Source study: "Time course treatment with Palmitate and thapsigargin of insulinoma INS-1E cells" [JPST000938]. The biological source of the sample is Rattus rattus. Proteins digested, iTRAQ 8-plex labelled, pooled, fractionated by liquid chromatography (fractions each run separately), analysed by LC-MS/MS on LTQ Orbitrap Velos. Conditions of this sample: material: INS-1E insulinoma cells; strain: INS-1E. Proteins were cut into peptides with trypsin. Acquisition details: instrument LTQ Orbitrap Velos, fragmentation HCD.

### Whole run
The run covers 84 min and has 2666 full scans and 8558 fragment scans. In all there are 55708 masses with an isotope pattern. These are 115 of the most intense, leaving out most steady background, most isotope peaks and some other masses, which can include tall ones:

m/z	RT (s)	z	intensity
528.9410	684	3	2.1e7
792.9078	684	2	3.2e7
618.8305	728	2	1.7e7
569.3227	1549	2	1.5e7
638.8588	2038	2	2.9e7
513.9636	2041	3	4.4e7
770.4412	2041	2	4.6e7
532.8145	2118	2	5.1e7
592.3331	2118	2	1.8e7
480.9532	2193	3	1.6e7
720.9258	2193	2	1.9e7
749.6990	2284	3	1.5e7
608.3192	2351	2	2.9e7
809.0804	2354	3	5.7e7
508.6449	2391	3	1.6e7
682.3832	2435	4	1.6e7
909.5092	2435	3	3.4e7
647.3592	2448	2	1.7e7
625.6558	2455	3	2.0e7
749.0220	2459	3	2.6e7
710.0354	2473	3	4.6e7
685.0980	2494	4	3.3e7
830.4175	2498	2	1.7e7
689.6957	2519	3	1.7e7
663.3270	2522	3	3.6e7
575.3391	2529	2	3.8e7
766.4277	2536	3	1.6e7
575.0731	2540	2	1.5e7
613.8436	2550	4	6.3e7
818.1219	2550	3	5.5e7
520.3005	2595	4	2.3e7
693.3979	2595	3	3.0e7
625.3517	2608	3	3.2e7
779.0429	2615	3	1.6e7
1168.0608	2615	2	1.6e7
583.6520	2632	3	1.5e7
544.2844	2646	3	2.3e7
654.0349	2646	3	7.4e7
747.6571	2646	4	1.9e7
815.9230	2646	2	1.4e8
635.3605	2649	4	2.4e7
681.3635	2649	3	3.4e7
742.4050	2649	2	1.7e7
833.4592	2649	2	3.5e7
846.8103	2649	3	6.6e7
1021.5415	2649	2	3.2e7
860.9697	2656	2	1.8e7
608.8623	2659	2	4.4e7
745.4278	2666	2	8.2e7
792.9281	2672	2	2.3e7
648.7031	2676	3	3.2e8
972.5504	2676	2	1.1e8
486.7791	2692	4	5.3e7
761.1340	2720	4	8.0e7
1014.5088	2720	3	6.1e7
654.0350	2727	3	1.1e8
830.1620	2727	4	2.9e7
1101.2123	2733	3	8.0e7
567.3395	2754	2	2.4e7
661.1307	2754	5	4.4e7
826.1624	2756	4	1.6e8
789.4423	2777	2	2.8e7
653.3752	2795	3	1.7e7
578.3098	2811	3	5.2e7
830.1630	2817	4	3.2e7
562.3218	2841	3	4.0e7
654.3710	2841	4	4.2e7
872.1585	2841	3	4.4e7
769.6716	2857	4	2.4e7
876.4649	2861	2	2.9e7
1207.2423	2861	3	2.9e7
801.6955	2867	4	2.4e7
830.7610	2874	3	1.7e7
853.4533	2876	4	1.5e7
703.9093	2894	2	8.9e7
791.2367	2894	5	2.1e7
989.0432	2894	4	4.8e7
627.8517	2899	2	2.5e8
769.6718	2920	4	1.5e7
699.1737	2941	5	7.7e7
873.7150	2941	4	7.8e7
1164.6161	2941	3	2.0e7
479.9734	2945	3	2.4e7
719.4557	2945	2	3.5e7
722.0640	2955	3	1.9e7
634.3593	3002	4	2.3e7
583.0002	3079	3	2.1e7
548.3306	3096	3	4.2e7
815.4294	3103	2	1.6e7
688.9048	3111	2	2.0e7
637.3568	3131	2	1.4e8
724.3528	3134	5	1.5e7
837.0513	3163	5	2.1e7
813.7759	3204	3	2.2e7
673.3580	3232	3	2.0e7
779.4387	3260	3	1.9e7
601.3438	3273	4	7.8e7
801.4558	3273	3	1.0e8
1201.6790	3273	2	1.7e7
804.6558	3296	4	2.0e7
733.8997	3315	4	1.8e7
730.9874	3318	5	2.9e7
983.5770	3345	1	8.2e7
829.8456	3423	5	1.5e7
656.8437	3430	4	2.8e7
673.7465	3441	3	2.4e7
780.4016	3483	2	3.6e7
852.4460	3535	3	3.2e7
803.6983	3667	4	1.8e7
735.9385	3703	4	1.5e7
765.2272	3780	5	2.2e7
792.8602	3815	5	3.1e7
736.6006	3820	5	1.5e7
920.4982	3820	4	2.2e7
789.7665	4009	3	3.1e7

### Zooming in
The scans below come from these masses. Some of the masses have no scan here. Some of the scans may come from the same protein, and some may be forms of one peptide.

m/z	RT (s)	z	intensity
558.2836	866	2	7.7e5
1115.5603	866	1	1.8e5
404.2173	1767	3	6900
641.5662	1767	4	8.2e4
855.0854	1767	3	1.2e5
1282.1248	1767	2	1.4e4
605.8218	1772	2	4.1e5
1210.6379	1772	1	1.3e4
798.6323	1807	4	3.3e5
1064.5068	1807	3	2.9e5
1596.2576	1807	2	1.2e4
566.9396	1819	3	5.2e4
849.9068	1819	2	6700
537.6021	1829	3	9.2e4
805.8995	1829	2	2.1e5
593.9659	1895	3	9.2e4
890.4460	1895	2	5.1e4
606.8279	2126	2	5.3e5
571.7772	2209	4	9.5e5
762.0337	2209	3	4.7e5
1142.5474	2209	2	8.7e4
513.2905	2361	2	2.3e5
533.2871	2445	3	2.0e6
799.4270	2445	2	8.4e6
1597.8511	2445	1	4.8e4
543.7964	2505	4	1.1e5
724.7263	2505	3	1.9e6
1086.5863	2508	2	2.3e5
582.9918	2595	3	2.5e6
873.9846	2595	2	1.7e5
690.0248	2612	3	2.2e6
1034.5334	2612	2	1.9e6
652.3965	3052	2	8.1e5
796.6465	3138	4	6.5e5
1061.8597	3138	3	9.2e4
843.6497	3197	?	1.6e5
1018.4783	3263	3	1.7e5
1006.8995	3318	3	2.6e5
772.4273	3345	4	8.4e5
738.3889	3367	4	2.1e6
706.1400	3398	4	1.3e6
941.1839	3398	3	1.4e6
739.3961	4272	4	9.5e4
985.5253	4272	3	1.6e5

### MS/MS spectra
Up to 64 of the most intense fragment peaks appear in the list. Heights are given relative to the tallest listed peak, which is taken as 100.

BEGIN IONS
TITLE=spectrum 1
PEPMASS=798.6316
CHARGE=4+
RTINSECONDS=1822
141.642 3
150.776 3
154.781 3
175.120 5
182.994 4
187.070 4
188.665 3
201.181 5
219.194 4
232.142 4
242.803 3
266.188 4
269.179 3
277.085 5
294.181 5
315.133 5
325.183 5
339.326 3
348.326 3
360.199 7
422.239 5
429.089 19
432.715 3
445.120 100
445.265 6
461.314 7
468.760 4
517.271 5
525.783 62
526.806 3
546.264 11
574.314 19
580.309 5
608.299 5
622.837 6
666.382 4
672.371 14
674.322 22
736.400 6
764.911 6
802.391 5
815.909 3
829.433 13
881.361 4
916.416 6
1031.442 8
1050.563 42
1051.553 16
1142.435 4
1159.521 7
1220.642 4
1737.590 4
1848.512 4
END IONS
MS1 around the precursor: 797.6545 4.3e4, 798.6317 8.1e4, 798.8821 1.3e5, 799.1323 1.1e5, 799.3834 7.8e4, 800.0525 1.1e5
Sequence: [+304.2054]-RPQYSNPPVQGEVM[+15.9949]EGADNQGAGEQGR [confident, 99%]
From: Y-box-binding protein 1 (Ybx1, P62961, Rattus norvegicus)
Peak identities:
175.120	y1
232.142	y2
360.199	y3
546.264	y5
674.322	y7
802.391	y8
916.416	y9
1031.442	y10
1159.521	y12
461.314	b1
468.760	b5^2
1050.563	b6
525.783	b6^2
574.314	b7^2
622.837	b8^2
672.371	b9^2
736.400	b10^2
764.911	b11^2
829.433	b12^2
517.271	b6-17^2
187.070	int(GE)
277.085	int(M[+15.9949]E)
294.181	int(PPV)
315.133	int(QGE)
325.183	int(PVQ)
422.239	int(PPVQ)
608.299	int(PPVQGE)
1051.553	b6+i

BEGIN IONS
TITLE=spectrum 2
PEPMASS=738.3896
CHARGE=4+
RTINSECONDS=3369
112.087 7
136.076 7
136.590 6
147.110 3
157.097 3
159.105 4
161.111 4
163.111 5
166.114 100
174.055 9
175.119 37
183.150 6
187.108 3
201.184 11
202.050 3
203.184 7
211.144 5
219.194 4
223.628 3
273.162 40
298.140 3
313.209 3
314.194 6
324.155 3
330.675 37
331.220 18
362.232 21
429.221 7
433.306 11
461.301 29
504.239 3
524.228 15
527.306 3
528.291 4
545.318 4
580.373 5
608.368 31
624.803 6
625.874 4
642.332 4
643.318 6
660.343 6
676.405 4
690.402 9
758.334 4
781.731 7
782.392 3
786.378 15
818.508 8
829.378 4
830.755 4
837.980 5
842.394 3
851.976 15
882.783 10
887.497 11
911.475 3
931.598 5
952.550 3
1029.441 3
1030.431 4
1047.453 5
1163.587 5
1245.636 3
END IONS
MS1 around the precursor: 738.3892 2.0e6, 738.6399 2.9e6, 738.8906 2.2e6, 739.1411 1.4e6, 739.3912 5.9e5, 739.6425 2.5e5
Sequence: no peptide assigned

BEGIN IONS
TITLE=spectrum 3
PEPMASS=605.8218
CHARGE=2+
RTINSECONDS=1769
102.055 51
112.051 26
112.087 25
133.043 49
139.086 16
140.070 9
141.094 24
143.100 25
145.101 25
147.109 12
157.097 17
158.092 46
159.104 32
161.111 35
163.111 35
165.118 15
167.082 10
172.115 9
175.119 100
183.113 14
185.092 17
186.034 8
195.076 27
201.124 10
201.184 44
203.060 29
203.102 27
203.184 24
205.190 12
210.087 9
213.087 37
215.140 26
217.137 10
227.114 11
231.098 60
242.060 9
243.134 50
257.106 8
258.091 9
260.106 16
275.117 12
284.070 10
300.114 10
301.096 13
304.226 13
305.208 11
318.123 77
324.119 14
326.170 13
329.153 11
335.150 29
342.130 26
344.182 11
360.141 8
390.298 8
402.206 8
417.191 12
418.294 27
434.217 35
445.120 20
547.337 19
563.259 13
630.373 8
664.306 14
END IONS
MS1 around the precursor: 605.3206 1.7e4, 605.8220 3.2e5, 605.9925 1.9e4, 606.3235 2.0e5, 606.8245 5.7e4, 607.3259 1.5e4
Sequence: [+304.2054]-IETEVC[+57.0215]R [confident, 99%]
From: Centromere/kinetochore protein zw10 homolog (Zw10, Q4V8C2, Rattus norvegicus)
Peak identities:
175.119	y1
335.150	y2
434.217	y3
563.259	y4
664.306	y5
418.294	b1
547.337	b2
158.092	y1-17
318.123	y2-17
417.191	y3-17
630.373	b3-18
390.298	a1
342.130	int(ETE-18)
360.141	int(ETE)
102.055	immonium E
112.087	immonium R-17
133.043	immonium C(cam)
305.208	tag ion

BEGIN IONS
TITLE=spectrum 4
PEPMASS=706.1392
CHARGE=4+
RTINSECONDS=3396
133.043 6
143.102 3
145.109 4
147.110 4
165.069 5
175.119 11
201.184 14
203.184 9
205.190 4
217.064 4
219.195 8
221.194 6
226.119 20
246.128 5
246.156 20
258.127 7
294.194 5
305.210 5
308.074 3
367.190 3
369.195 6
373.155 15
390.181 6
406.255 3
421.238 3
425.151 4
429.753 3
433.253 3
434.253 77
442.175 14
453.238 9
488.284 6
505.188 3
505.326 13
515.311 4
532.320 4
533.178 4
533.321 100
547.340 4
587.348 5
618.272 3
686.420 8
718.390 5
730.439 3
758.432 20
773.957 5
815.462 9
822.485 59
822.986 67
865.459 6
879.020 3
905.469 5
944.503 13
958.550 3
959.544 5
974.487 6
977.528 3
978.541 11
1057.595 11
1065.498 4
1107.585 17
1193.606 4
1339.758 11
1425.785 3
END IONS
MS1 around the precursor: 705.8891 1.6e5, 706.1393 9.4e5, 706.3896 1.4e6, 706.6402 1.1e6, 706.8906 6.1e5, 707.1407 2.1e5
Sequence: [+304.2054]-EVPQM[+15.9949]C[+57.0215]IPGK[+304.2054]IEEVVLEAR [confident, 99%]
From: Glycogen debranching enzyme (Agl, A6HVA9, Rattus norvegicus)
Peak identities:
175.119	y1
246.156	y2
488.284	y4
587.348	y5
686.420	y6
815.462	y7
944.503	y8
1057.595	y9
773.957	y11^2
822.485	y12^2
879.020	y13^2
434.253	b1
533.321	b2
758.432	b4
905.469	b5
1065.498	b6
515.311	b2-18
406.255	a1
505.326	a2
730.439	a4
226.119	int(PQ)
308.074	int(M[+15.9949]C[+57.0215])
373.155	int(PQM[+15.9949])
533.178	int(PQM[+15.9949]C[+57.0215])
958.550	int(PGK[+304.2054]IEE)
133.043	immonium C(cam)
305.210	tag ion
822.986	y12^2+i

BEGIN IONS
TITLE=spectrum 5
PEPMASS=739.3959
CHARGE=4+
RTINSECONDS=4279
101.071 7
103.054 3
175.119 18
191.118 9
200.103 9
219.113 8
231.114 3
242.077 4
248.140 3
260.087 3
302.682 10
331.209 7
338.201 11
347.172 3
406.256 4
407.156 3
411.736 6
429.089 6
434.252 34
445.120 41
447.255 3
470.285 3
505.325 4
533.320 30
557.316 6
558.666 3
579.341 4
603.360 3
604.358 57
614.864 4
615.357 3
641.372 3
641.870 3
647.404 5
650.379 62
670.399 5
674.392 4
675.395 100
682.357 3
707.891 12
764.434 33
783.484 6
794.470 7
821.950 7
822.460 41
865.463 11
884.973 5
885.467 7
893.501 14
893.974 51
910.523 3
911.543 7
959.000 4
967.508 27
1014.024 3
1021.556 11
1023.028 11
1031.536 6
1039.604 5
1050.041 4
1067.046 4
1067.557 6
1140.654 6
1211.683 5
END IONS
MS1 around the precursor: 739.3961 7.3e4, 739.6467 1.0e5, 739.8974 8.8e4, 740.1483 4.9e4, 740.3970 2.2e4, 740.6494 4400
Sequence: [+304.2054]-EVAAFAQFGSDLDAATQQLLSRGVR [confident, 99%]
From: ATP synthase F(1) complex subunit alpha, mitochondrial (Atp5f1a, P15999, Rattus norvegicus)
Peak identities:
175.119	y1
331.209	y3
579.341	y10^2
614.864	y11^2
650.379	y12^2
707.891	y13^2
764.434	y14^2
821.950	y15^2
865.463	y16^2
893.974	y17^2
967.508	y18^2
1031.536	y19^2
1067.046	y20^2
434.252	b1
533.320	b2
604.358	b3
675.395	b4
822.460	b5
893.501	b6
1021.556	b7
470.285	y4-17
557.316	y5-17
670.399	y6-17
783.484	y7-17
911.543	y8-17
1039.604	y9-17
1140.654	y10-17
1211.683	y11-17
641.372	y12-18^2
641.870	y12-17^2
884.973	y17-18^2
885.467	y17-17^2
959.000	y18-17^2
1023.028	y19-17^2
406.256	a1
505.325	a2
647.404	a4
794.470	a5
191.118	int(AF-28)
200.103	int(AQ)
219.113	int(AF)
242.077	int(GSD-18)
260.087	int(GSD)
347.172	int(FAQ)
407.156	int(FGSD)
101.071	immonium Q
615.357	y11^2+i
1067.557	y20^2+i

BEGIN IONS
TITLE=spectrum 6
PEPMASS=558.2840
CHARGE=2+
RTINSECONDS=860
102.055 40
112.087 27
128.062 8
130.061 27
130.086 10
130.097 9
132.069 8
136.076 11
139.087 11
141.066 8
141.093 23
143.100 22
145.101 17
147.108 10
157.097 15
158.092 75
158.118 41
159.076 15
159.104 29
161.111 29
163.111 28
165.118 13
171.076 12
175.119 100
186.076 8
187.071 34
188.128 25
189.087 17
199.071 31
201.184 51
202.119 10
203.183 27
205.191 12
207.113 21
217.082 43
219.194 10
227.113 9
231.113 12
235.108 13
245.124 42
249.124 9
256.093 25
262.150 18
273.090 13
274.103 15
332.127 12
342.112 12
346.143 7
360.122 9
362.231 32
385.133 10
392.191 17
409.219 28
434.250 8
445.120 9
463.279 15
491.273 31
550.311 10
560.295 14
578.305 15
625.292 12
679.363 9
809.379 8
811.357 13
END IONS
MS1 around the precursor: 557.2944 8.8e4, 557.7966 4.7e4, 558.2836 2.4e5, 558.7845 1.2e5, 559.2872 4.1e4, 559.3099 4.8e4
Sequence: [+304.2054]-GESEFSR [confident, 99%]
From: DNA repair protein SWI5 homolog (Swi5, A0A8L2QIG3, Rattus norvegicus)
Peak identities:
175.119	y1
262.150	y2
409.219	y3
625.292	y5
362.231	b1
491.273	b2
578.305	b3
158.092	y1-17
245.124	y2-17
392.191	y3-17
560.295	b3-18
463.279	a2
550.311	a3
102.055	immonium E
112.087	immonium R-17

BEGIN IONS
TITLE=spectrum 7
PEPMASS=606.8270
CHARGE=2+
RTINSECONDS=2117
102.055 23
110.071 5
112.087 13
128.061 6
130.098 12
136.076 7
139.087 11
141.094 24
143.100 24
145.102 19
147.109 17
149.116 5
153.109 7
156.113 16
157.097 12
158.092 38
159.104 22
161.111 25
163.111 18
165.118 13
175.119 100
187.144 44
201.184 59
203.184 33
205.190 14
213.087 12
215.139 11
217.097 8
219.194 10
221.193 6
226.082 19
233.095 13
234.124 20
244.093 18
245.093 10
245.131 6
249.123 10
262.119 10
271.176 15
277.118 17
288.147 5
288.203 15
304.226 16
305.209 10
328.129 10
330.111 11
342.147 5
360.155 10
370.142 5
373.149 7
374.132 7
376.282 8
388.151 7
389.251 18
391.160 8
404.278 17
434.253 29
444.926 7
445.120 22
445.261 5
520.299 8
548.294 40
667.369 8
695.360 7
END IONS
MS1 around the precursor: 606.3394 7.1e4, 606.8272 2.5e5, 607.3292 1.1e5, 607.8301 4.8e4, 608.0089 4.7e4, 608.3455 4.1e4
Sequence: [+304.2054]-ENFETLR [confident, 99%]
From: Polysaccharide biosynthesis domain containing 1 (Pbdc1, G3V6C3, Rattus norvegicus)
Peak identities:
175.119	y1
288.203	y2
389.251	y3
434.253	b1
548.294	b2
695.360	b3
158.092	y1-17
271.176	y2-17
520.299	a2
667.369	a3
373.149	int(NFE-18)
391.160	int(NFE)
102.055	immonium E
112.087	immonium R-17
305.209	tag ion

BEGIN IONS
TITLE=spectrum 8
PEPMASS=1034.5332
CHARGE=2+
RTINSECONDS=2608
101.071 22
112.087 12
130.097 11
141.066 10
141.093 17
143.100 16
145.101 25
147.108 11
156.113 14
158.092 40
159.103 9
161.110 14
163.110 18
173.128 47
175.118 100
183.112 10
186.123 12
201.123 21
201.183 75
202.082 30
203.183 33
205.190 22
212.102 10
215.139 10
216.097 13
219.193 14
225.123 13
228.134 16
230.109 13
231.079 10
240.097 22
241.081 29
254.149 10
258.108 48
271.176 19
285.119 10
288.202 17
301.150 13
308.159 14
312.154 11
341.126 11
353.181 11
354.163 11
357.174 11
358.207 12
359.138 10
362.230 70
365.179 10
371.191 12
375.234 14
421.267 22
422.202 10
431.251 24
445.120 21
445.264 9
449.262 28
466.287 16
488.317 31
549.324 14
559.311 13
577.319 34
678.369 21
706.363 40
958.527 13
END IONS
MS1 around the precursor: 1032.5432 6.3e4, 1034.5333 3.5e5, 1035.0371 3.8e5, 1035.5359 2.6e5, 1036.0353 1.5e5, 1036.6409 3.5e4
Sequence: [+304.2054]-GSQELGM[+15.9949]SNVQELSLR [confident, 99%]
From: Brefeldin A-inhibited guanine nucleotide-exchange protein 1 (Arfgef1, D4A631, Rattus norvegicus)
Peak identities:
175.118	y1
288.202	y2
375.234	y3
488.317	y4
958.527	y8
362.230	b1
449.262	b2
577.319	b3
706.363	b4
158.092	y1-17
271.176	y2-17
358.207	y3-17
431.251	b2-18
559.311	b3-18
421.267	a2
549.324	a3
678.369	a4
301.150	int(SNV)
353.181	int(QEL-18)
357.174	int(VQE)
371.191	int(QEL)
101.071	immonium Q
112.087	immonium R-17

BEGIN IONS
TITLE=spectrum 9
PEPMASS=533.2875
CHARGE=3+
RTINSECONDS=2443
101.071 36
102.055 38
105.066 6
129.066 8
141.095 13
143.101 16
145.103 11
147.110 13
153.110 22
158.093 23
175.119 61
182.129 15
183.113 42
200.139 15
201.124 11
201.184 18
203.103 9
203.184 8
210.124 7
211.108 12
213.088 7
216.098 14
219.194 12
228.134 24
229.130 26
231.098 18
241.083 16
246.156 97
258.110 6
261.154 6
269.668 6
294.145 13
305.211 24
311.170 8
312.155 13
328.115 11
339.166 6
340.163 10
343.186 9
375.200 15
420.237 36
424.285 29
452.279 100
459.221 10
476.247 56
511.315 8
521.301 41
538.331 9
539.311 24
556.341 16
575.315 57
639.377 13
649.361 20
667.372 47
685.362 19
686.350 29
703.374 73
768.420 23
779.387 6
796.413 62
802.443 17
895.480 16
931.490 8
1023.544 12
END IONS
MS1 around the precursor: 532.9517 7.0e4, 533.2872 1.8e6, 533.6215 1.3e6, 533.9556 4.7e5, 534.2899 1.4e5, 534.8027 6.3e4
Sequence: [+304.2054]-FSQEVQVTEAR [confident, 99%]
From: Ribonucleoside-diphosphate reductase subunit M2 (Rrm2, Q4KLN6, Rattus norvegicus)
Peak identities:
175.119	y1
246.156	y2
375.200	y3
476.247	y4
575.315	y5
703.374	y6
802.443	y7
931.490	y8
311.170	y8^3
452.279	b1
539.311	b2
667.372	b3
796.413	b4
895.480	b5
1023.544	b6
158.093	y1-17
229.130	y2-17
459.221	y4-17
685.362	y6-18
686.350	y6-17
343.186	y6-18^2
521.301	b2-18
649.361	b3-18
779.387	b4-17
424.285	a1
511.315	a2
639.377	a3
768.420	a4
183.113	int(VT-18)
200.139	int(VQ-28)
201.124	int(VT)
203.103	int(TE-28)
213.088	int(TE-18)
216.098	int(SQ)
228.134	int(VQ)
231.098	int(TE)
258.110	int(QE)
101.071	immonium Q
102.055	immonium E
305.211	tag ion

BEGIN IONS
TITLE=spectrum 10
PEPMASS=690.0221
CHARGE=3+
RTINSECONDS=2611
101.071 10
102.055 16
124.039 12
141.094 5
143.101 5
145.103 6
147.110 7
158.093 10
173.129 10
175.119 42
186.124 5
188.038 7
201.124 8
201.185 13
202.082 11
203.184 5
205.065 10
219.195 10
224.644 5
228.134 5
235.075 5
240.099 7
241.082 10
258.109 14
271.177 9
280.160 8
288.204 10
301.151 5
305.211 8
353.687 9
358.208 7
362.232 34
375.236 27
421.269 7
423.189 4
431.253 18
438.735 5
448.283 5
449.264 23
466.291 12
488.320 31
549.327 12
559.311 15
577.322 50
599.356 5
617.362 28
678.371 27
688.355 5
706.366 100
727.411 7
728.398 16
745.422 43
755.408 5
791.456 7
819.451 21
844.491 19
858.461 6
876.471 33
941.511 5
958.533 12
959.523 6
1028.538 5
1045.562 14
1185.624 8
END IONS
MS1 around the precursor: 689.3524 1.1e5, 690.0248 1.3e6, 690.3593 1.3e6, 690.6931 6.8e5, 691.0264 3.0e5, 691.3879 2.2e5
The same neutral mass as scan 8, in a different charge state and at about the same time. Recurring here: that scan's b2, b3, b4, y1, y2, y3, y4 and y8.
Sequence: [+304.2054]-GSQELGM[+15.9949]SNVQELSLR [confident, 99%]
From: Brefeldin A-inhibited guanine nucleotide-exchange protein 1 (Arfgef1, D4A631, Rattus norvegicus)
Peak identities:
175.119	y1
288.204	y2
375.236	y3
488.320	y4
617.362	y5
745.422	y6
844.491	y7
958.533	y8
1045.562	y9
362.232	b1
449.264	b2
577.322	b3
706.366	b4
819.451	b5
876.471	b6
158.093	y1-17
271.177	y2-17
358.208	y3-17
599.356	y5-18
727.411	y6-18
728.398	y6-17
941.511	y8-17
1028.538	y9-17
1185.624	y11-64
431.253	b2-18
559.311	b3-18
688.355	b4-18
858.461	b6-18
959.523	b7-64
421.269	a2
549.327	a3
678.371	a4
791.456	a5
173.129	int(LS-28)
201.124	int(LS)
202.082	int(SN)
205.065	int(GM[+15.9949])
228.134	int(VQ)
235.075	int(M[+15.9949]S)
240.099	int(QE-18)
258.109	int(QE)
301.151	int(SNV)
101.071	immonium Q
102.055	immonium E
305.211	tag ion

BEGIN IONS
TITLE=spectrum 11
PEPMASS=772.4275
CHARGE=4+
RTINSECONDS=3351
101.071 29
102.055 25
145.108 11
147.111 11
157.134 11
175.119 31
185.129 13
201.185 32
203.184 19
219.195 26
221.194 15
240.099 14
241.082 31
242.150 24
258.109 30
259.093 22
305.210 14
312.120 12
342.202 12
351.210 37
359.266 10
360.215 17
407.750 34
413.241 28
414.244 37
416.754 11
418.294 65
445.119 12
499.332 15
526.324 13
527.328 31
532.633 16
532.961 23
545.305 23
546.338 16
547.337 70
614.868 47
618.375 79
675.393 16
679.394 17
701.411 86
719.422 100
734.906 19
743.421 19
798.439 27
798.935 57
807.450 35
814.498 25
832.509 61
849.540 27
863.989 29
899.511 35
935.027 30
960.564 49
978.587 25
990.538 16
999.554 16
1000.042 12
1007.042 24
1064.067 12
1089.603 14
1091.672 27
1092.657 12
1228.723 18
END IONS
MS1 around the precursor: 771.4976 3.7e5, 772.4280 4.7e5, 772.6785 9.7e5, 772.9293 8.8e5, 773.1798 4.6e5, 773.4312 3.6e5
Sequence: [+304.2054]-LEATLQEEAAIQQEHLEELK[+304.2054]R [confident, 99%]
From: Mitochondrial proton/calcium exchanger protein (Letm1, Q5XIN6, Rattus norvegicus)
Peak identities:
175.119	y1
849.540	y4
978.587	y5
1091.672	y6
546.338	y6^2
1228.723	y7
614.868	y7^2
679.394	y8^2
743.421	y9^2
807.450	y10^2
863.989	y11^2
899.511	y12^2
935.027	y13^2
999.554	y14^2
1064.067	y15^2
418.294	b1
547.337	b2
618.375	b3
719.422	b4
832.509	b5
960.564	b6
1089.603	b7
734.906	y9-17^2
798.439	y10-18^2
798.935	y10-17^2
990.538	y14-18^2
701.411	b4-18
814.498	b5-18
157.134	int(AI-28)
185.129	int(AI)
240.099	int(QE-18)
241.082	int(EE-18)
242.150	int(LQ)
258.109	int(QE)
259.093	int(EE)
101.071	immonium Q
102.055	immonium E
305.210	tag ion
1000.042	y14^2+i
1092.657	y6+i

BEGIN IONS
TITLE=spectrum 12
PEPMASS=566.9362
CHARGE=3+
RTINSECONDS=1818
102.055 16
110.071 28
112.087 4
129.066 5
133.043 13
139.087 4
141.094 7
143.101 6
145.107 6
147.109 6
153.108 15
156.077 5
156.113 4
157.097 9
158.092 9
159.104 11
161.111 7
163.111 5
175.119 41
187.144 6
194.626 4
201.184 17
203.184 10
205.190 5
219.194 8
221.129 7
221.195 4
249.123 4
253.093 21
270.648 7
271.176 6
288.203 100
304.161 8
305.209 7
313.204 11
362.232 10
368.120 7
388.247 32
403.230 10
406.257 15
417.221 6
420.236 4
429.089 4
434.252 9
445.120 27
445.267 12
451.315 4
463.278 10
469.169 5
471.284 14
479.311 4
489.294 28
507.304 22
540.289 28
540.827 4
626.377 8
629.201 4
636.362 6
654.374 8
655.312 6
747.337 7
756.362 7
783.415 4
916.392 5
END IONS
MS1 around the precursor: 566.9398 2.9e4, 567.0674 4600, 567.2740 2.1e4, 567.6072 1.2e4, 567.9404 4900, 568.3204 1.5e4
Sequence: [+304.2054]-TTFEC[+57.0215]TDHDLR [confident, 99%]
From: Transcription termination factor 2, mitochondrial (Mterf2, Q5XIE2, Rattus norvegicus)
Peak identities:
175.119	y1
288.203	y2
403.230	y3
540.289	y4
270.648	y4^2
655.312	y5
756.362	y6
916.392	y7
406.257	b1
507.304	b2
654.374	b3
783.415	b4
158.092	y1-17
271.176	y2-17
489.294	b2-18
636.362	b3-18
479.311	a2
626.377	a3
221.129	int(TF-28)
249.123	int(TF)
253.093	int(DH)
368.120	int(DHD)
469.169	int(TDHD)
102.055	immonium E
110.071	immonium H
112.087	immonium R-17
133.043	immonium C(cam)
305.209	tag ion

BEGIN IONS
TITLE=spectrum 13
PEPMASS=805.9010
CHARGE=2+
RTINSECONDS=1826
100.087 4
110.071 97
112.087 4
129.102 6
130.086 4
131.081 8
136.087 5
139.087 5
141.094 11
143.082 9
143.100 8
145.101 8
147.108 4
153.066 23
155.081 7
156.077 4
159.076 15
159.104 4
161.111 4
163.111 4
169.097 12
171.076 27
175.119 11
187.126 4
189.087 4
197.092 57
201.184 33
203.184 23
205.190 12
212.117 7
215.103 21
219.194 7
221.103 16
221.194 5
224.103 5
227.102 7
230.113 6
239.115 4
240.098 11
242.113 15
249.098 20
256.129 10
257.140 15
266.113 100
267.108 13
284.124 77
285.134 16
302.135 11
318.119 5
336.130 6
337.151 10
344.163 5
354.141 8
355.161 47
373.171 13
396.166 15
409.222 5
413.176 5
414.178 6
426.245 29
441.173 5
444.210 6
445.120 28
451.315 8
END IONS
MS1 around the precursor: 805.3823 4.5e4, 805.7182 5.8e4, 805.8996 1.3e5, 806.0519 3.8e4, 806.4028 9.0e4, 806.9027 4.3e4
Sequence: [+42.0106]-ATSAASSEHFEK[+304.2054] [fairly confident, 90%]
From: Vesicle transport through interaction with t-SNAREs homolog 1B (Vti1b, P58200, Rattus norvegicus)
Peak identities:
451.315	y1
215.103	b2
302.135	b3
373.171	b4
444.210	b5
197.092	b2-18
284.124	b3-18
355.161	b4-18
230.113	int(SAA)
336.130	int(SEH-18)
354.141	int(SEH)
396.166	int(EHF-18)
414.178	int(EHF)
441.173	int(SSEH)
110.071	immonium H

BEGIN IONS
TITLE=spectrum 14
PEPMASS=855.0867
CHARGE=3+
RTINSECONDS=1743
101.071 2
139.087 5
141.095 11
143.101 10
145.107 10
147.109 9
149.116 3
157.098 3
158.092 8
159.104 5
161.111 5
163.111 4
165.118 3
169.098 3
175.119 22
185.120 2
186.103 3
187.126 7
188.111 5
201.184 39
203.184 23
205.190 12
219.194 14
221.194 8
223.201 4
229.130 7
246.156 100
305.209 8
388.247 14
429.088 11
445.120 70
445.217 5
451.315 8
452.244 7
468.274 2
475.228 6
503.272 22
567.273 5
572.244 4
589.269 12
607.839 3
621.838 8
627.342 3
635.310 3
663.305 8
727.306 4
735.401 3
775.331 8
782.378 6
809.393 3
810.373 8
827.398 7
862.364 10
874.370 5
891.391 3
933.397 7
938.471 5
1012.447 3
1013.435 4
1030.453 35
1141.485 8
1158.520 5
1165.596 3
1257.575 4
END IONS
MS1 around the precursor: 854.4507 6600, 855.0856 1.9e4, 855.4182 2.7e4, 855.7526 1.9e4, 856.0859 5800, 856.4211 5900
Sequence: [+304.2054]-M[+15.9949]DC[+57.0215]FK[+304.2054]VQPASGENGGDAR [confident, 99%]
From: Oxysterol-binding protein (Osbp, D4A9D8, Rattus norvegicus)
Peak identities:
175.119	y1
246.156	y2
475.228	y5
589.269	y6
775.331	y8
862.364	y9
933.397	y10
1030.453	y11
1158.520	y12
1257.575	y13
452.244	b1
567.273	b2
727.306	b3
874.370	b4
158.092	y1-17
229.130	y2-17
572.244	y6-17
1012.447	y11-18
1013.435	y11-17
1141.485	y12-17
503.272	b2-64
663.305	b3-64
810.373	b4-64
169.098	int(PA)
101.071	immonium Q
305.209	tag ion

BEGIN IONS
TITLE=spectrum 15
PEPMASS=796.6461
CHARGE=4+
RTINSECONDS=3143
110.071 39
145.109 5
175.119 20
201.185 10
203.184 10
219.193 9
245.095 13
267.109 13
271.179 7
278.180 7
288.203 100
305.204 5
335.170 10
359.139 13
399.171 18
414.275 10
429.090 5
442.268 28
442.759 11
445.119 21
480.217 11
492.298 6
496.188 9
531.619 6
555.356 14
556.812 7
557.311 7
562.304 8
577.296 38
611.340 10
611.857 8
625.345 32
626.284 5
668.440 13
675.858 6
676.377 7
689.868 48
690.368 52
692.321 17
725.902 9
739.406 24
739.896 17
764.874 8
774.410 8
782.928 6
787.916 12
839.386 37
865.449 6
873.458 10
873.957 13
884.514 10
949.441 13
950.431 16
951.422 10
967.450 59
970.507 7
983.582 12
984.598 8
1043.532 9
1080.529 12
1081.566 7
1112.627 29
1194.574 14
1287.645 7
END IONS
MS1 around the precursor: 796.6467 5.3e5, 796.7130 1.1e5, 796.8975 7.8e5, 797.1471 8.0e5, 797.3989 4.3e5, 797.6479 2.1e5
Sequence: [+304.2054]-HLISEVEHEVNPGPM[+15.9949]NIQFDSSDLR [confident, 99%]
From: Neutral amino acid transporter 9 (Slc38a9, Q3B8Q3, Rattus norvegicus)
Peak identities:
175.119	y1
288.203	y2
577.296	y5
692.321	y6
839.386	y7
967.450	y8
1080.529	y9
1194.574	y10
442.268	b1
555.356	b2
278.180	b2^2
668.440	b3
884.514	b5
442.759	b5^2
983.582	b6
492.298	b6^2
1112.627	b7
556.812	b7^2
625.345	b8^2
689.868	b9^2
739.406	b10^2
873.458	b13^2
271.179	y2-17
949.441	y8-18
950.431	y8-17
787.916	b11-17^2
1043.532	b16-18^2
414.275	a1
245.095	int(PM[+15.9949])
267.109	int(EH)
359.139	int(PM[+15.9949]N)
399.171	int(PGPM[+15.9949])
480.217	int(HEVN)
110.071	immonium H
557.311	b7^2+i
690.368	b9^2+i
739.896	b10^2+i
873.957	b13^2+i
951.422	y8-17+i
984.598	b6+i

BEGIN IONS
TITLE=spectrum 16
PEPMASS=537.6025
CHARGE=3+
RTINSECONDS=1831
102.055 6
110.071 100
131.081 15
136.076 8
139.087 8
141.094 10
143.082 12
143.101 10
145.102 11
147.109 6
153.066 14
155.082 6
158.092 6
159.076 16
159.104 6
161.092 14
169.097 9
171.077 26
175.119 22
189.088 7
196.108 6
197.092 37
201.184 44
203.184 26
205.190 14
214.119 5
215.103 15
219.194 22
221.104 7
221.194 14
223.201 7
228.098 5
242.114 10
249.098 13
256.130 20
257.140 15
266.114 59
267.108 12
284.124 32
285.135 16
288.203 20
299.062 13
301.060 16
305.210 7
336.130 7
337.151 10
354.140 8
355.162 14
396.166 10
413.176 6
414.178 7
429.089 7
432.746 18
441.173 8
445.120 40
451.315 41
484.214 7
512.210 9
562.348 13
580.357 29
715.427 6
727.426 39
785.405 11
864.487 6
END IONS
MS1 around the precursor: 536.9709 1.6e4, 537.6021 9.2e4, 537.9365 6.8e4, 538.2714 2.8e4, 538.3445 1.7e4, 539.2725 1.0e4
Sequence: [+42.0106]-ATSAASSEHFEK[+304.2054] [fairly confident, 90%]
From: Vesicle transport through interaction with t-SNAREs homolog 1B (Vti1b, P58200, Rattus norvegicus)
Peak identities:
451.315	y1
580.357	y2
727.426	y3
864.487	y4
432.746	y4^2
215.103	b2
562.348	y2-18
197.092	b2-18
284.124	b3-18
355.162	b4-18
336.130	int(SEH-18)
354.140	int(SEH)
396.166	int(EHF-18)
414.178	int(EHF)
441.173	int(SSEH)
102.055	immonium E
110.071	immonium H
305.210	tag ion

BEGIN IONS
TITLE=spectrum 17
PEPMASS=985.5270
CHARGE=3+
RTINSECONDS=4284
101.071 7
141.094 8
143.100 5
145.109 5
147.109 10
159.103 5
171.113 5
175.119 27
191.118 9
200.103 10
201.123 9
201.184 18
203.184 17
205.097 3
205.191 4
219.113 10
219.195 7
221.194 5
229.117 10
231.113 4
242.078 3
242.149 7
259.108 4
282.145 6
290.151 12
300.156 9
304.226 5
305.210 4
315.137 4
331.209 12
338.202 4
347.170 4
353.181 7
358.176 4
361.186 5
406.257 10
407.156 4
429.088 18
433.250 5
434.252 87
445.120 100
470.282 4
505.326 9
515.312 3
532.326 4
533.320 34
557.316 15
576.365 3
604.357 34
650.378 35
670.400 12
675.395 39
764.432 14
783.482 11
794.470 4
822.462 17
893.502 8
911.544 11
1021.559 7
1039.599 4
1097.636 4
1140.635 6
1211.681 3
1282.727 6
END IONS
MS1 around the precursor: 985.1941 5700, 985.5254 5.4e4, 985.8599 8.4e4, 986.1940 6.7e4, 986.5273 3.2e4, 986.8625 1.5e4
Same neutral mass as scan 5, in a different charge state and at about the same time. Shared peaks include scan 5's b4, b5, b6, b7, y1, y3, y12^2 and y14^2.
Sequence: [+304.2054]-EVAAFAQFGSDLDAATQQLLSRGVR [fairly confident, 90%]
From: ATP synthase F(1) complex subunit alpha, mitochondrial (Atp5f1a, P15999, Rattus norvegicus)
Peak identities:
175.119	y1
331.209	y3
650.378	y12^2
764.432	y14^2
434.252	b1
533.320	b2
604.357	b3
675.395	b4
822.462	b5
893.502	b6
1021.559	b7
470.282	y4-17
557.316	y5-17
670.400	y6-17
783.482	y7-17
911.544	y8-17
1039.599	y9-17
1211.681	y11-17
1282.727	y12-17
515.312	b2-18
406.257	a1
505.326	a2
576.365	a3
794.470	a5
171.113	int(VA)
191.118	int(AF-28)
200.103	int(AQ)
201.123	int(LS)
205.097	int(FG)
219.113	int(AF)
229.117	int(DL)
242.149	int(QL)
290.151	int(AAF)
300.156	int(LDA)
347.170	int(FAQ)
358.176	int(TQQ)
361.186	int(AAFA)
407.156	int(FGSD)
101.071	immonium Q
305.210	tag ion

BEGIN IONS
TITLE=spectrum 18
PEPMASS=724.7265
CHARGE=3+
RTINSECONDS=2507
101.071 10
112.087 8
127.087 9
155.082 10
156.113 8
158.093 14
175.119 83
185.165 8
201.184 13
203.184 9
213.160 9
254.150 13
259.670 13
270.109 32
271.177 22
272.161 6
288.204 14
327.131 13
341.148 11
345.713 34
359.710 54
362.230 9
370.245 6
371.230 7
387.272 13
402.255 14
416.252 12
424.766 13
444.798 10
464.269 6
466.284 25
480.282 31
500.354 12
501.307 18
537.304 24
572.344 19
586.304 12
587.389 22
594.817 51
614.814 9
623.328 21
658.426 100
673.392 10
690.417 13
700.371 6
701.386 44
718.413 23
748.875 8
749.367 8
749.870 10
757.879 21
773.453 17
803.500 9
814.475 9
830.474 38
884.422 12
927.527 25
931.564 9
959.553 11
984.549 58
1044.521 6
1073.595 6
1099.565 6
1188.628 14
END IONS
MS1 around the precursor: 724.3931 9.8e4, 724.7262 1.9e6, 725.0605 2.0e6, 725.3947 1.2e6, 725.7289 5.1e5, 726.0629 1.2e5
Sequence: [+304.2054]-GRAELQNDGPGDASLVLR [confident, 99%]
From: Hyaluronan and proteoglycan link protein 4 (Hapln4, A0ABK0LGA2, Rattus norvegicus)
Peak identities:
175.119	y1
288.204	y2
387.272	y3
500.354	y4
587.389	y5
658.426	y6
773.453	y7
830.474	y8
927.527	y9
464.269	y9^2
984.549	y10
1099.565	y11
362.230	b1
259.670	b2^2
718.413	b4
359.710	b4^2
416.252	b5^2
959.553	b6
480.282	b6^2
1073.595	b7
537.304	b7^2
1188.628	b8
594.817	b8^2
623.328	b9^2
700.371	b11^2
757.879	b12^2
158.093	y1-17
271.177	y2-17
370.245	y3-17
501.307	b2-17
572.344	b3-17
701.386	b4-17
814.475	b5-17
586.304	b8-17^2
614.814	b9-17^2
748.875	b12-18^2
749.367	b12-17^2
690.417	a4
931.564	a6
127.087	int(GP-28)
155.082	int(GP)
185.165	int(LV-28)
213.160	int(LV)
254.150	int(ASL-18)
270.109	int(DGP)
272.161	int(ASL)
327.131	int(DGPG)
341.148	int(PGDA)
371.230	int(ASLV)
101.071	immonium Q
112.087	immonium R-17
749.870	b12-17^2+i

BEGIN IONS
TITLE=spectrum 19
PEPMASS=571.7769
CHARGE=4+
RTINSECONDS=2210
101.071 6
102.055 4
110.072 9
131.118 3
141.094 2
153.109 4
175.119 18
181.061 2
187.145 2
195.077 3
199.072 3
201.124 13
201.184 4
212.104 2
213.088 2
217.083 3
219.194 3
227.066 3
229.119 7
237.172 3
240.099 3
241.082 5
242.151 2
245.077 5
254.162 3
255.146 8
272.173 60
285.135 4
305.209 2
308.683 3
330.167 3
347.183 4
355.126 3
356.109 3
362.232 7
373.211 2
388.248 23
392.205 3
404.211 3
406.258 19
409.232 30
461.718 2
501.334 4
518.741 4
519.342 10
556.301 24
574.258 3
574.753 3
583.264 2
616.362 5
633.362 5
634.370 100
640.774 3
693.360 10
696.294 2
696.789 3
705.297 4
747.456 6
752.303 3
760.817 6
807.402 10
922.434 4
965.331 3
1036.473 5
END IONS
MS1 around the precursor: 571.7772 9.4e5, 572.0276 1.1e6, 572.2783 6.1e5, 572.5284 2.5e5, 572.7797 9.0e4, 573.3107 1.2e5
Sequence: [+304.2054]-TLDIQEDENDNHFHPR [confident, 99%]
From: Fibronectin type III domain containing 3B (Fndc3b, A0ABK0LL52, Rattus norvegicus)
Peak identities:
175.119	y1
272.173	y2
409.232	y3
556.301	y4
693.360	y5
347.183	y5^2
807.402	y6
922.434	y7
461.718	y7^2
1036.473	y8
518.741	y8^2
583.264	y9^2
640.774	y10^2
705.297	y11^2
406.258	b1
519.342	b2
634.370	b3
747.456	b4
254.162	y2-18
255.146	y2-17
392.205	y3-17
574.258	y9-18^2
574.753	y9-17^2
696.294	y11-18^2
696.789	y11-17^2
760.817	y12-17^2
501.334	b2-18
616.362	b3-18
201.124	int(LD-28)
217.083	int(ED-28)
227.066	int(ED-18)
229.119	int(LD)
242.151	int(IQ)
245.077	int(ED)
285.135	int(HF)
101.071	immonium Q
102.055	immonium E
110.072	immonium H
305.209	tag ion

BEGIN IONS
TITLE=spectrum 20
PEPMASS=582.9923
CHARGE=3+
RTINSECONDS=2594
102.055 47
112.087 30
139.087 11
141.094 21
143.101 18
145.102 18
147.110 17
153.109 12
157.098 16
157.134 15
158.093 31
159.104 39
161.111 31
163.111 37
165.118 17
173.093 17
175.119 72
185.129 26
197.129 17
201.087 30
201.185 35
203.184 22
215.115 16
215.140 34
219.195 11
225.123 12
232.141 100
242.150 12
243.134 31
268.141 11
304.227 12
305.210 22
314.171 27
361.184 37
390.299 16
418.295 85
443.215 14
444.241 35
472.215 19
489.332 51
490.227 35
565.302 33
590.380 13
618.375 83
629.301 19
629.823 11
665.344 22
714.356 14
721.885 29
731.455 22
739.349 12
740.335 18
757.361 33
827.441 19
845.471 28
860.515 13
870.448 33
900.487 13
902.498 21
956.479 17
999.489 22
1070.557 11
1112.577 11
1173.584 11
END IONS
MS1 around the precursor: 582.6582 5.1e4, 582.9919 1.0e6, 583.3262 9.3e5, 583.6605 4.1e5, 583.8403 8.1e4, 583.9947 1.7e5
Sequence: [+304.2054]-IAELEIQREEGR [confident, 99%]
From: Ecotropic viral integration site 5-like (Evi5l, A0A0G2K1A4, Rattus norvegicus)
Peak identities:
175.119	y1
232.141	y2
361.184	y3
490.227	y4
444.241	y7^2
565.302	y9^2
629.823	y10^2
665.344	y11^2
418.295	b1
489.332	b2
618.375	b3
731.455	b4
860.515	b5
158.093	y1-17
215.115	y2-17
472.215	y4-18
629.301	y5-17
757.361	y6-17
870.448	y7-17
999.489	y8-17
1112.577	y9-17
390.299	a1
590.380	a3
173.093	int(AE-28)
201.087	int(AE)
215.140	int(EL-28)
225.123	int(EL-18)
242.150	int(IQ)
243.134	int(EL)
314.171	int(AEL)
443.215	int(AELE)
102.055	immonium E
112.087	immonium R-17
305.210	tag ion

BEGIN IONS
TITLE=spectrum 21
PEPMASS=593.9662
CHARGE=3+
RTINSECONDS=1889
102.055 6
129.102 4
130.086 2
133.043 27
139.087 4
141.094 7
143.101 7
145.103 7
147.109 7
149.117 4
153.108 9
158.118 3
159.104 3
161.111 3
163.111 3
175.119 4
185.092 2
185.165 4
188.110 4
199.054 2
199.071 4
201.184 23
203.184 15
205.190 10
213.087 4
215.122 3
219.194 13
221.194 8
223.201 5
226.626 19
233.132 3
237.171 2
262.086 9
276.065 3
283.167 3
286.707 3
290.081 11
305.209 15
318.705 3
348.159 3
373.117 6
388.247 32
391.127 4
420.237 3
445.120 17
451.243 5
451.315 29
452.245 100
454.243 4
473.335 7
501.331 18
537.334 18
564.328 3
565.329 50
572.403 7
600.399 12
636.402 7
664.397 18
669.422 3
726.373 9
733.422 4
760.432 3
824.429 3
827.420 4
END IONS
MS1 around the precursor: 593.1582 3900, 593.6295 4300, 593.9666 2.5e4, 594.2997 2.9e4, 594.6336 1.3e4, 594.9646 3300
Sequence: [+304.2054]-M[+15.9949]LVC[+57.0215]ETC[+57.0215]DK[+304.2054] [confident, 99%]
From: Histone-lysine N-methyltransferase 2D (Kmt2d, A0A0G2JVD6, Rattus norvegicus)
Peak identities:
451.315	y1
726.373	y3
827.420	y4
452.245	b1
565.329	b2
664.397	b3
824.429	b4
501.331	b2-64
600.399	b3-64
760.432	b4-64
537.334	a2
636.402	a3
373.117	int(C[+57.0215]ET-18)
391.127	int(C[+57.0215]ET)
102.055	immonium E
133.043	immonium C(cam)
305.209	tag ion

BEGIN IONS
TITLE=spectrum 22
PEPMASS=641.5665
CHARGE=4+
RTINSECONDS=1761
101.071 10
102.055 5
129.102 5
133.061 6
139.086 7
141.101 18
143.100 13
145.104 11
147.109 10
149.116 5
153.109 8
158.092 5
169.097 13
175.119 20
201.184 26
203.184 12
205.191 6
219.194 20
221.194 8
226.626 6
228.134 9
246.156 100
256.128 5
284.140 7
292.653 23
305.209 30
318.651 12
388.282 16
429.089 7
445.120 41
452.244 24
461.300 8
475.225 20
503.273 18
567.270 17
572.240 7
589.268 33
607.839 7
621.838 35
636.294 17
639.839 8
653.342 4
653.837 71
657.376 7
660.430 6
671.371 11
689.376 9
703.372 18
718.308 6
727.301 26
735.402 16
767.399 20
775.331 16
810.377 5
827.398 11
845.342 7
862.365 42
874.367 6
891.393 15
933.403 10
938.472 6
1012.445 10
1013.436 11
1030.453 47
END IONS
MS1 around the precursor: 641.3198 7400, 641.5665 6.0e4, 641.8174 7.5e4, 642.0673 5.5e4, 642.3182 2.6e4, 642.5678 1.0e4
The same neutral mass as scan 14, in a different charge state and at about the same time. Recurring here: that scan's y1, y2, y5, y6, y8, y9, y10 and y11.
Sequence: [+304.2054]-M[+15.9949]DC[+57.0215]FK[+304.2054]VQPASGENGGDAR [confident, 99%]
From: Oxysterol-binding protein (Osbp, D4A9D8, Rattus norvegicus)
Peak identities:
175.119	y1
246.156	y2
475.225	y5
589.268	y6
718.308	y7
775.331	y8
862.365	y9
933.403	y10
1030.453	y11
452.244	b1
567.270	b2
727.301	b3
874.367	b4
653.837	b5^2
703.372	b6^2
767.399	b7^2
158.092	y1-17
572.240	y6-17
845.342	y9-17
1012.445	y11-18
1013.436	y11-17
503.273	b2-64
810.377	b4-64
141.101	int(PA-28)
169.097	int(PA)
228.134	int(VQ)
256.128	int(PAS)
660.430	int(K[+304.2054]VQ)
101.071	immonium Q
102.055	immonium E
305.209	tag ion

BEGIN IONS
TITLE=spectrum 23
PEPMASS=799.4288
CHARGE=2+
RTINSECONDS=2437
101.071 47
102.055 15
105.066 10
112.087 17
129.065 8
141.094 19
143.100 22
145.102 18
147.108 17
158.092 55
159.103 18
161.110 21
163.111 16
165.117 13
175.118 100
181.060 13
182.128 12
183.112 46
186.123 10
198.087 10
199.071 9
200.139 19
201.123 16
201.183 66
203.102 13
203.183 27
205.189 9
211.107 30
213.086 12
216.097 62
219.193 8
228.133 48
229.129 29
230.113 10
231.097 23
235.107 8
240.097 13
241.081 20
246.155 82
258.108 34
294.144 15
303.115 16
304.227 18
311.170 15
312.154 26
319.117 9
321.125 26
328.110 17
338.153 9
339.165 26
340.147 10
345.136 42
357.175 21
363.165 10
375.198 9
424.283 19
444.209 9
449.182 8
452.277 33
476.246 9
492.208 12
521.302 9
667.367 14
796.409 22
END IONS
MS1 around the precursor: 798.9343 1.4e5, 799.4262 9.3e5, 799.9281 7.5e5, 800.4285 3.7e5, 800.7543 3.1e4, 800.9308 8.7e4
The same neutral mass as scan 9, at another charge and at about the same time. Recurring here: that scan's b1, b3, b4, y1, y2, y3 and y4.
Sequence: [+304.2054]-FSQEVQVTEAR [confident, 99%]
From: Ribonucleoside-diphosphate reductase subunit M2 (Rrm2, Q4KLN6, Rattus norvegicus)
Peak identities:
175.118	y1
246.155	y2
375.198	y3
476.246	y4
452.277	b1
667.367	b3
796.409	b4
158.092	y1-17
229.129	y2-17
521.302	b2-18
424.283	a1
339.165	int(QEV-18)
345.136	int(SQE)
357.175	int(QEV)
444.209	int(SQEV)
101.071	immonium Q
102.055	immonium E
112.087	immonium R-17

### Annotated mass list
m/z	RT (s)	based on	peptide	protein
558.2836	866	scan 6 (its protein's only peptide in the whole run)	[+304.2054]-GESEFSR	Swi5 (rests on one peptide)
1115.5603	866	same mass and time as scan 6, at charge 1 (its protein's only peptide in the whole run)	[+304.2054]-GESEFSR	Swi5 (rests on one peptide)
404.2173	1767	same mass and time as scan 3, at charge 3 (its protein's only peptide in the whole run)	[+304.2054]-IETEVC[+57.0215]R	Zw10 (rests on one peptide)
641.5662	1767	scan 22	[+304.2054]-M[+15.9949]DC[+57.0215]FK[+304.2054]VQPASGENGGDAR	Osbp
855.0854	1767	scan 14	[+304.2054]-M[+15.9949]DC[+57.0215]FK[+304.2054]VQPASGENGGDAR	Osbp
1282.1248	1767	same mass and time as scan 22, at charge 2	[+304.2054]-M[+15.9949]DC[+57.0215]FK[+304.2054]VQPASGENGGDAR	Osbp
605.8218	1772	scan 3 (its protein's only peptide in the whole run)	[+304.2054]-IETEVC[+57.0215]R	Zw10 (rests on one peptide)
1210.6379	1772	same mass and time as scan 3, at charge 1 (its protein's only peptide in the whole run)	[+304.2054]-IETEVC[+57.0215]R	Zw10 (rests on one peptide)
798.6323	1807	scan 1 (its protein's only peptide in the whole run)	[+304.2054]-RPQYSNPPVQGEVM[+15.9949]EGADNQGAGEQGR	Ybx1 (rests on one peptide)
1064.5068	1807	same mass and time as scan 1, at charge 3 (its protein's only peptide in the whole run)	[+304.2054]-RPQYSNPPVQGEVM[+15.9949]EGADNQGAGEQGR	Ybx1 (rests on one peptide)
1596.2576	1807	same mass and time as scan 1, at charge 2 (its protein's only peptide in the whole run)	[+304.2054]-RPQYSNPPVQGEVM[+15.9949]EGADNQGAGEQGR	Ybx1 (rests on one peptide)
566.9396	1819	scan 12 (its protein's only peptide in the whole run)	[+304.2054]-TTFEC[+57.0215]TDHDLR	Mterf2 (rests on one peptide)
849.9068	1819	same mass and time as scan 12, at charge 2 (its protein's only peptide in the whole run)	[+304.2054]-TTFEC[+57.0215]TDHDLR	Mterf2 (rests on one peptide)
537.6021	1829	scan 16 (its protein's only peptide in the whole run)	[+42.0106]-ATSAASSEHFEK[+304.2054]	Vti1b (rests on one peptide)
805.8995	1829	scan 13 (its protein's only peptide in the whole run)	[+42.0106]-ATSAASSEHFEK[+304.2054]	Vti1b (rests on one peptide)
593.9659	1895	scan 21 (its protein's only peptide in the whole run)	[+304.2054]-M[+15.9949]LVC[+57.0215]ETC[+57.0215]DK[+304.2054]	Kmt2d (rests on one peptide)
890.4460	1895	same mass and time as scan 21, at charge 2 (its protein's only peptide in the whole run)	[+304.2054]-M[+15.9949]LVC[+57.0215]ETC[+57.0215]DK[+304.2054]	Kmt2d (rests on one peptide)
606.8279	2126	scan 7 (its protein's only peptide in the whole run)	[+304.2054]-ENFETLR	Pbdc1 (rests on one peptide)
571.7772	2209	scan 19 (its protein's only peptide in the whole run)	[+304.2054]-TLDIQEDENDNHFHPR	Fndc3b (rests on one peptide)
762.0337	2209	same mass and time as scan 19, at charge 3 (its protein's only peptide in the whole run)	[+304.2054]-TLDIQEDENDNHFHPR	Fndc3b (rests on one peptide)
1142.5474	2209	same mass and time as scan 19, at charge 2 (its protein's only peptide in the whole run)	[+304.2054]-TLDIQEDENDNHFHPR	Fndc3b (rests on one peptide)
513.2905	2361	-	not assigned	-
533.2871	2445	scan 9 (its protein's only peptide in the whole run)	[+304.2054]-FSQEVQVTEAR	Rrm2 (rests on one peptide)
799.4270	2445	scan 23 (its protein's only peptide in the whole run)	[+304.2054]-FSQEVQVTEAR	Rrm2 (rests on one peptide)
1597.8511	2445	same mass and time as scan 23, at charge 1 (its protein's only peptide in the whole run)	[+304.2054]-FSQEVQVTEAR	Rrm2 (rests on one peptide)
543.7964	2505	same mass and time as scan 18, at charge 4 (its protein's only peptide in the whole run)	[+304.2054]-GRAELQNDGPGDASLVLR	Hapln4 (rests on one peptide)
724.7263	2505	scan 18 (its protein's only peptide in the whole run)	[+304.2054]-GRAELQNDGPGDASLVLR	Hapln4 (rests on one peptide)
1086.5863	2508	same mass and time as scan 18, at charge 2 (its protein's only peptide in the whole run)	[+304.2054]-GRAELQNDGPGDASLVLR	Hapln4 (rests on one peptide)
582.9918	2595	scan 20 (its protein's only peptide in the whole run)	[+304.2054]-IAELEIQREEGR	Evi5l (rests on one peptide)
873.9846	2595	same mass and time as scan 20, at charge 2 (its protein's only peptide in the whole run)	[+304.2054]-IAELEIQREEGR	Evi5l (rests on one peptide)
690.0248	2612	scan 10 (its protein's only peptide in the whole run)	[+304.2054]-GSQELGM[+15.9949]SNVQELSLR	Arfgef1 (rests on one peptide)
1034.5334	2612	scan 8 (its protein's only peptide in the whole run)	[+304.2054]-GSQELGM[+15.9949]SNVQELSLR	Arfgef1 (rests on one peptide)
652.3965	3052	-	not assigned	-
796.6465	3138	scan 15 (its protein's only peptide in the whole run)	[+304.2054]-HLISEVEHEVNPGPM[+15.9949]NIQFDSSDLR	Slc38a9 (rests on one peptide)
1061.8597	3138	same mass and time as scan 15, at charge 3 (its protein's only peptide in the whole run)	[+304.2054]-HLISEVEHEVNPGPM[+15.9949]NIQFDSSDLR	Slc38a9 (rests on one peptide)
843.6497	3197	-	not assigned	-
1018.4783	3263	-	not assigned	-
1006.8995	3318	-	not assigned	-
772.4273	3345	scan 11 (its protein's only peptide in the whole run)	[+304.2054]-LEATLQEEAAIQQEHLEELK[+304.2054]R	Letm1 (rests on one peptide)
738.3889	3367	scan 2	not assigned	-
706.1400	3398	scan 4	[+304.2054]-EVPQM[+15.9949]C[+57.0215]IPGK[+304.2054]IEEVVLEAR	Agl
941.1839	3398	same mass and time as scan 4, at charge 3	[+304.2054]-EVPQM[+15.9949]C[+57.0215]IPGK[+304.2054]IEEVVLEAR	Agl
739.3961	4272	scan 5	[+304.2054]-EVAAFAQFGSDLDAATQQLLSRGVR	Atp5f1a
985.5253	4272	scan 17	[+304.2054]-EVAAFAQFGSDLDAATQQLLSRGVR	Atp5f1a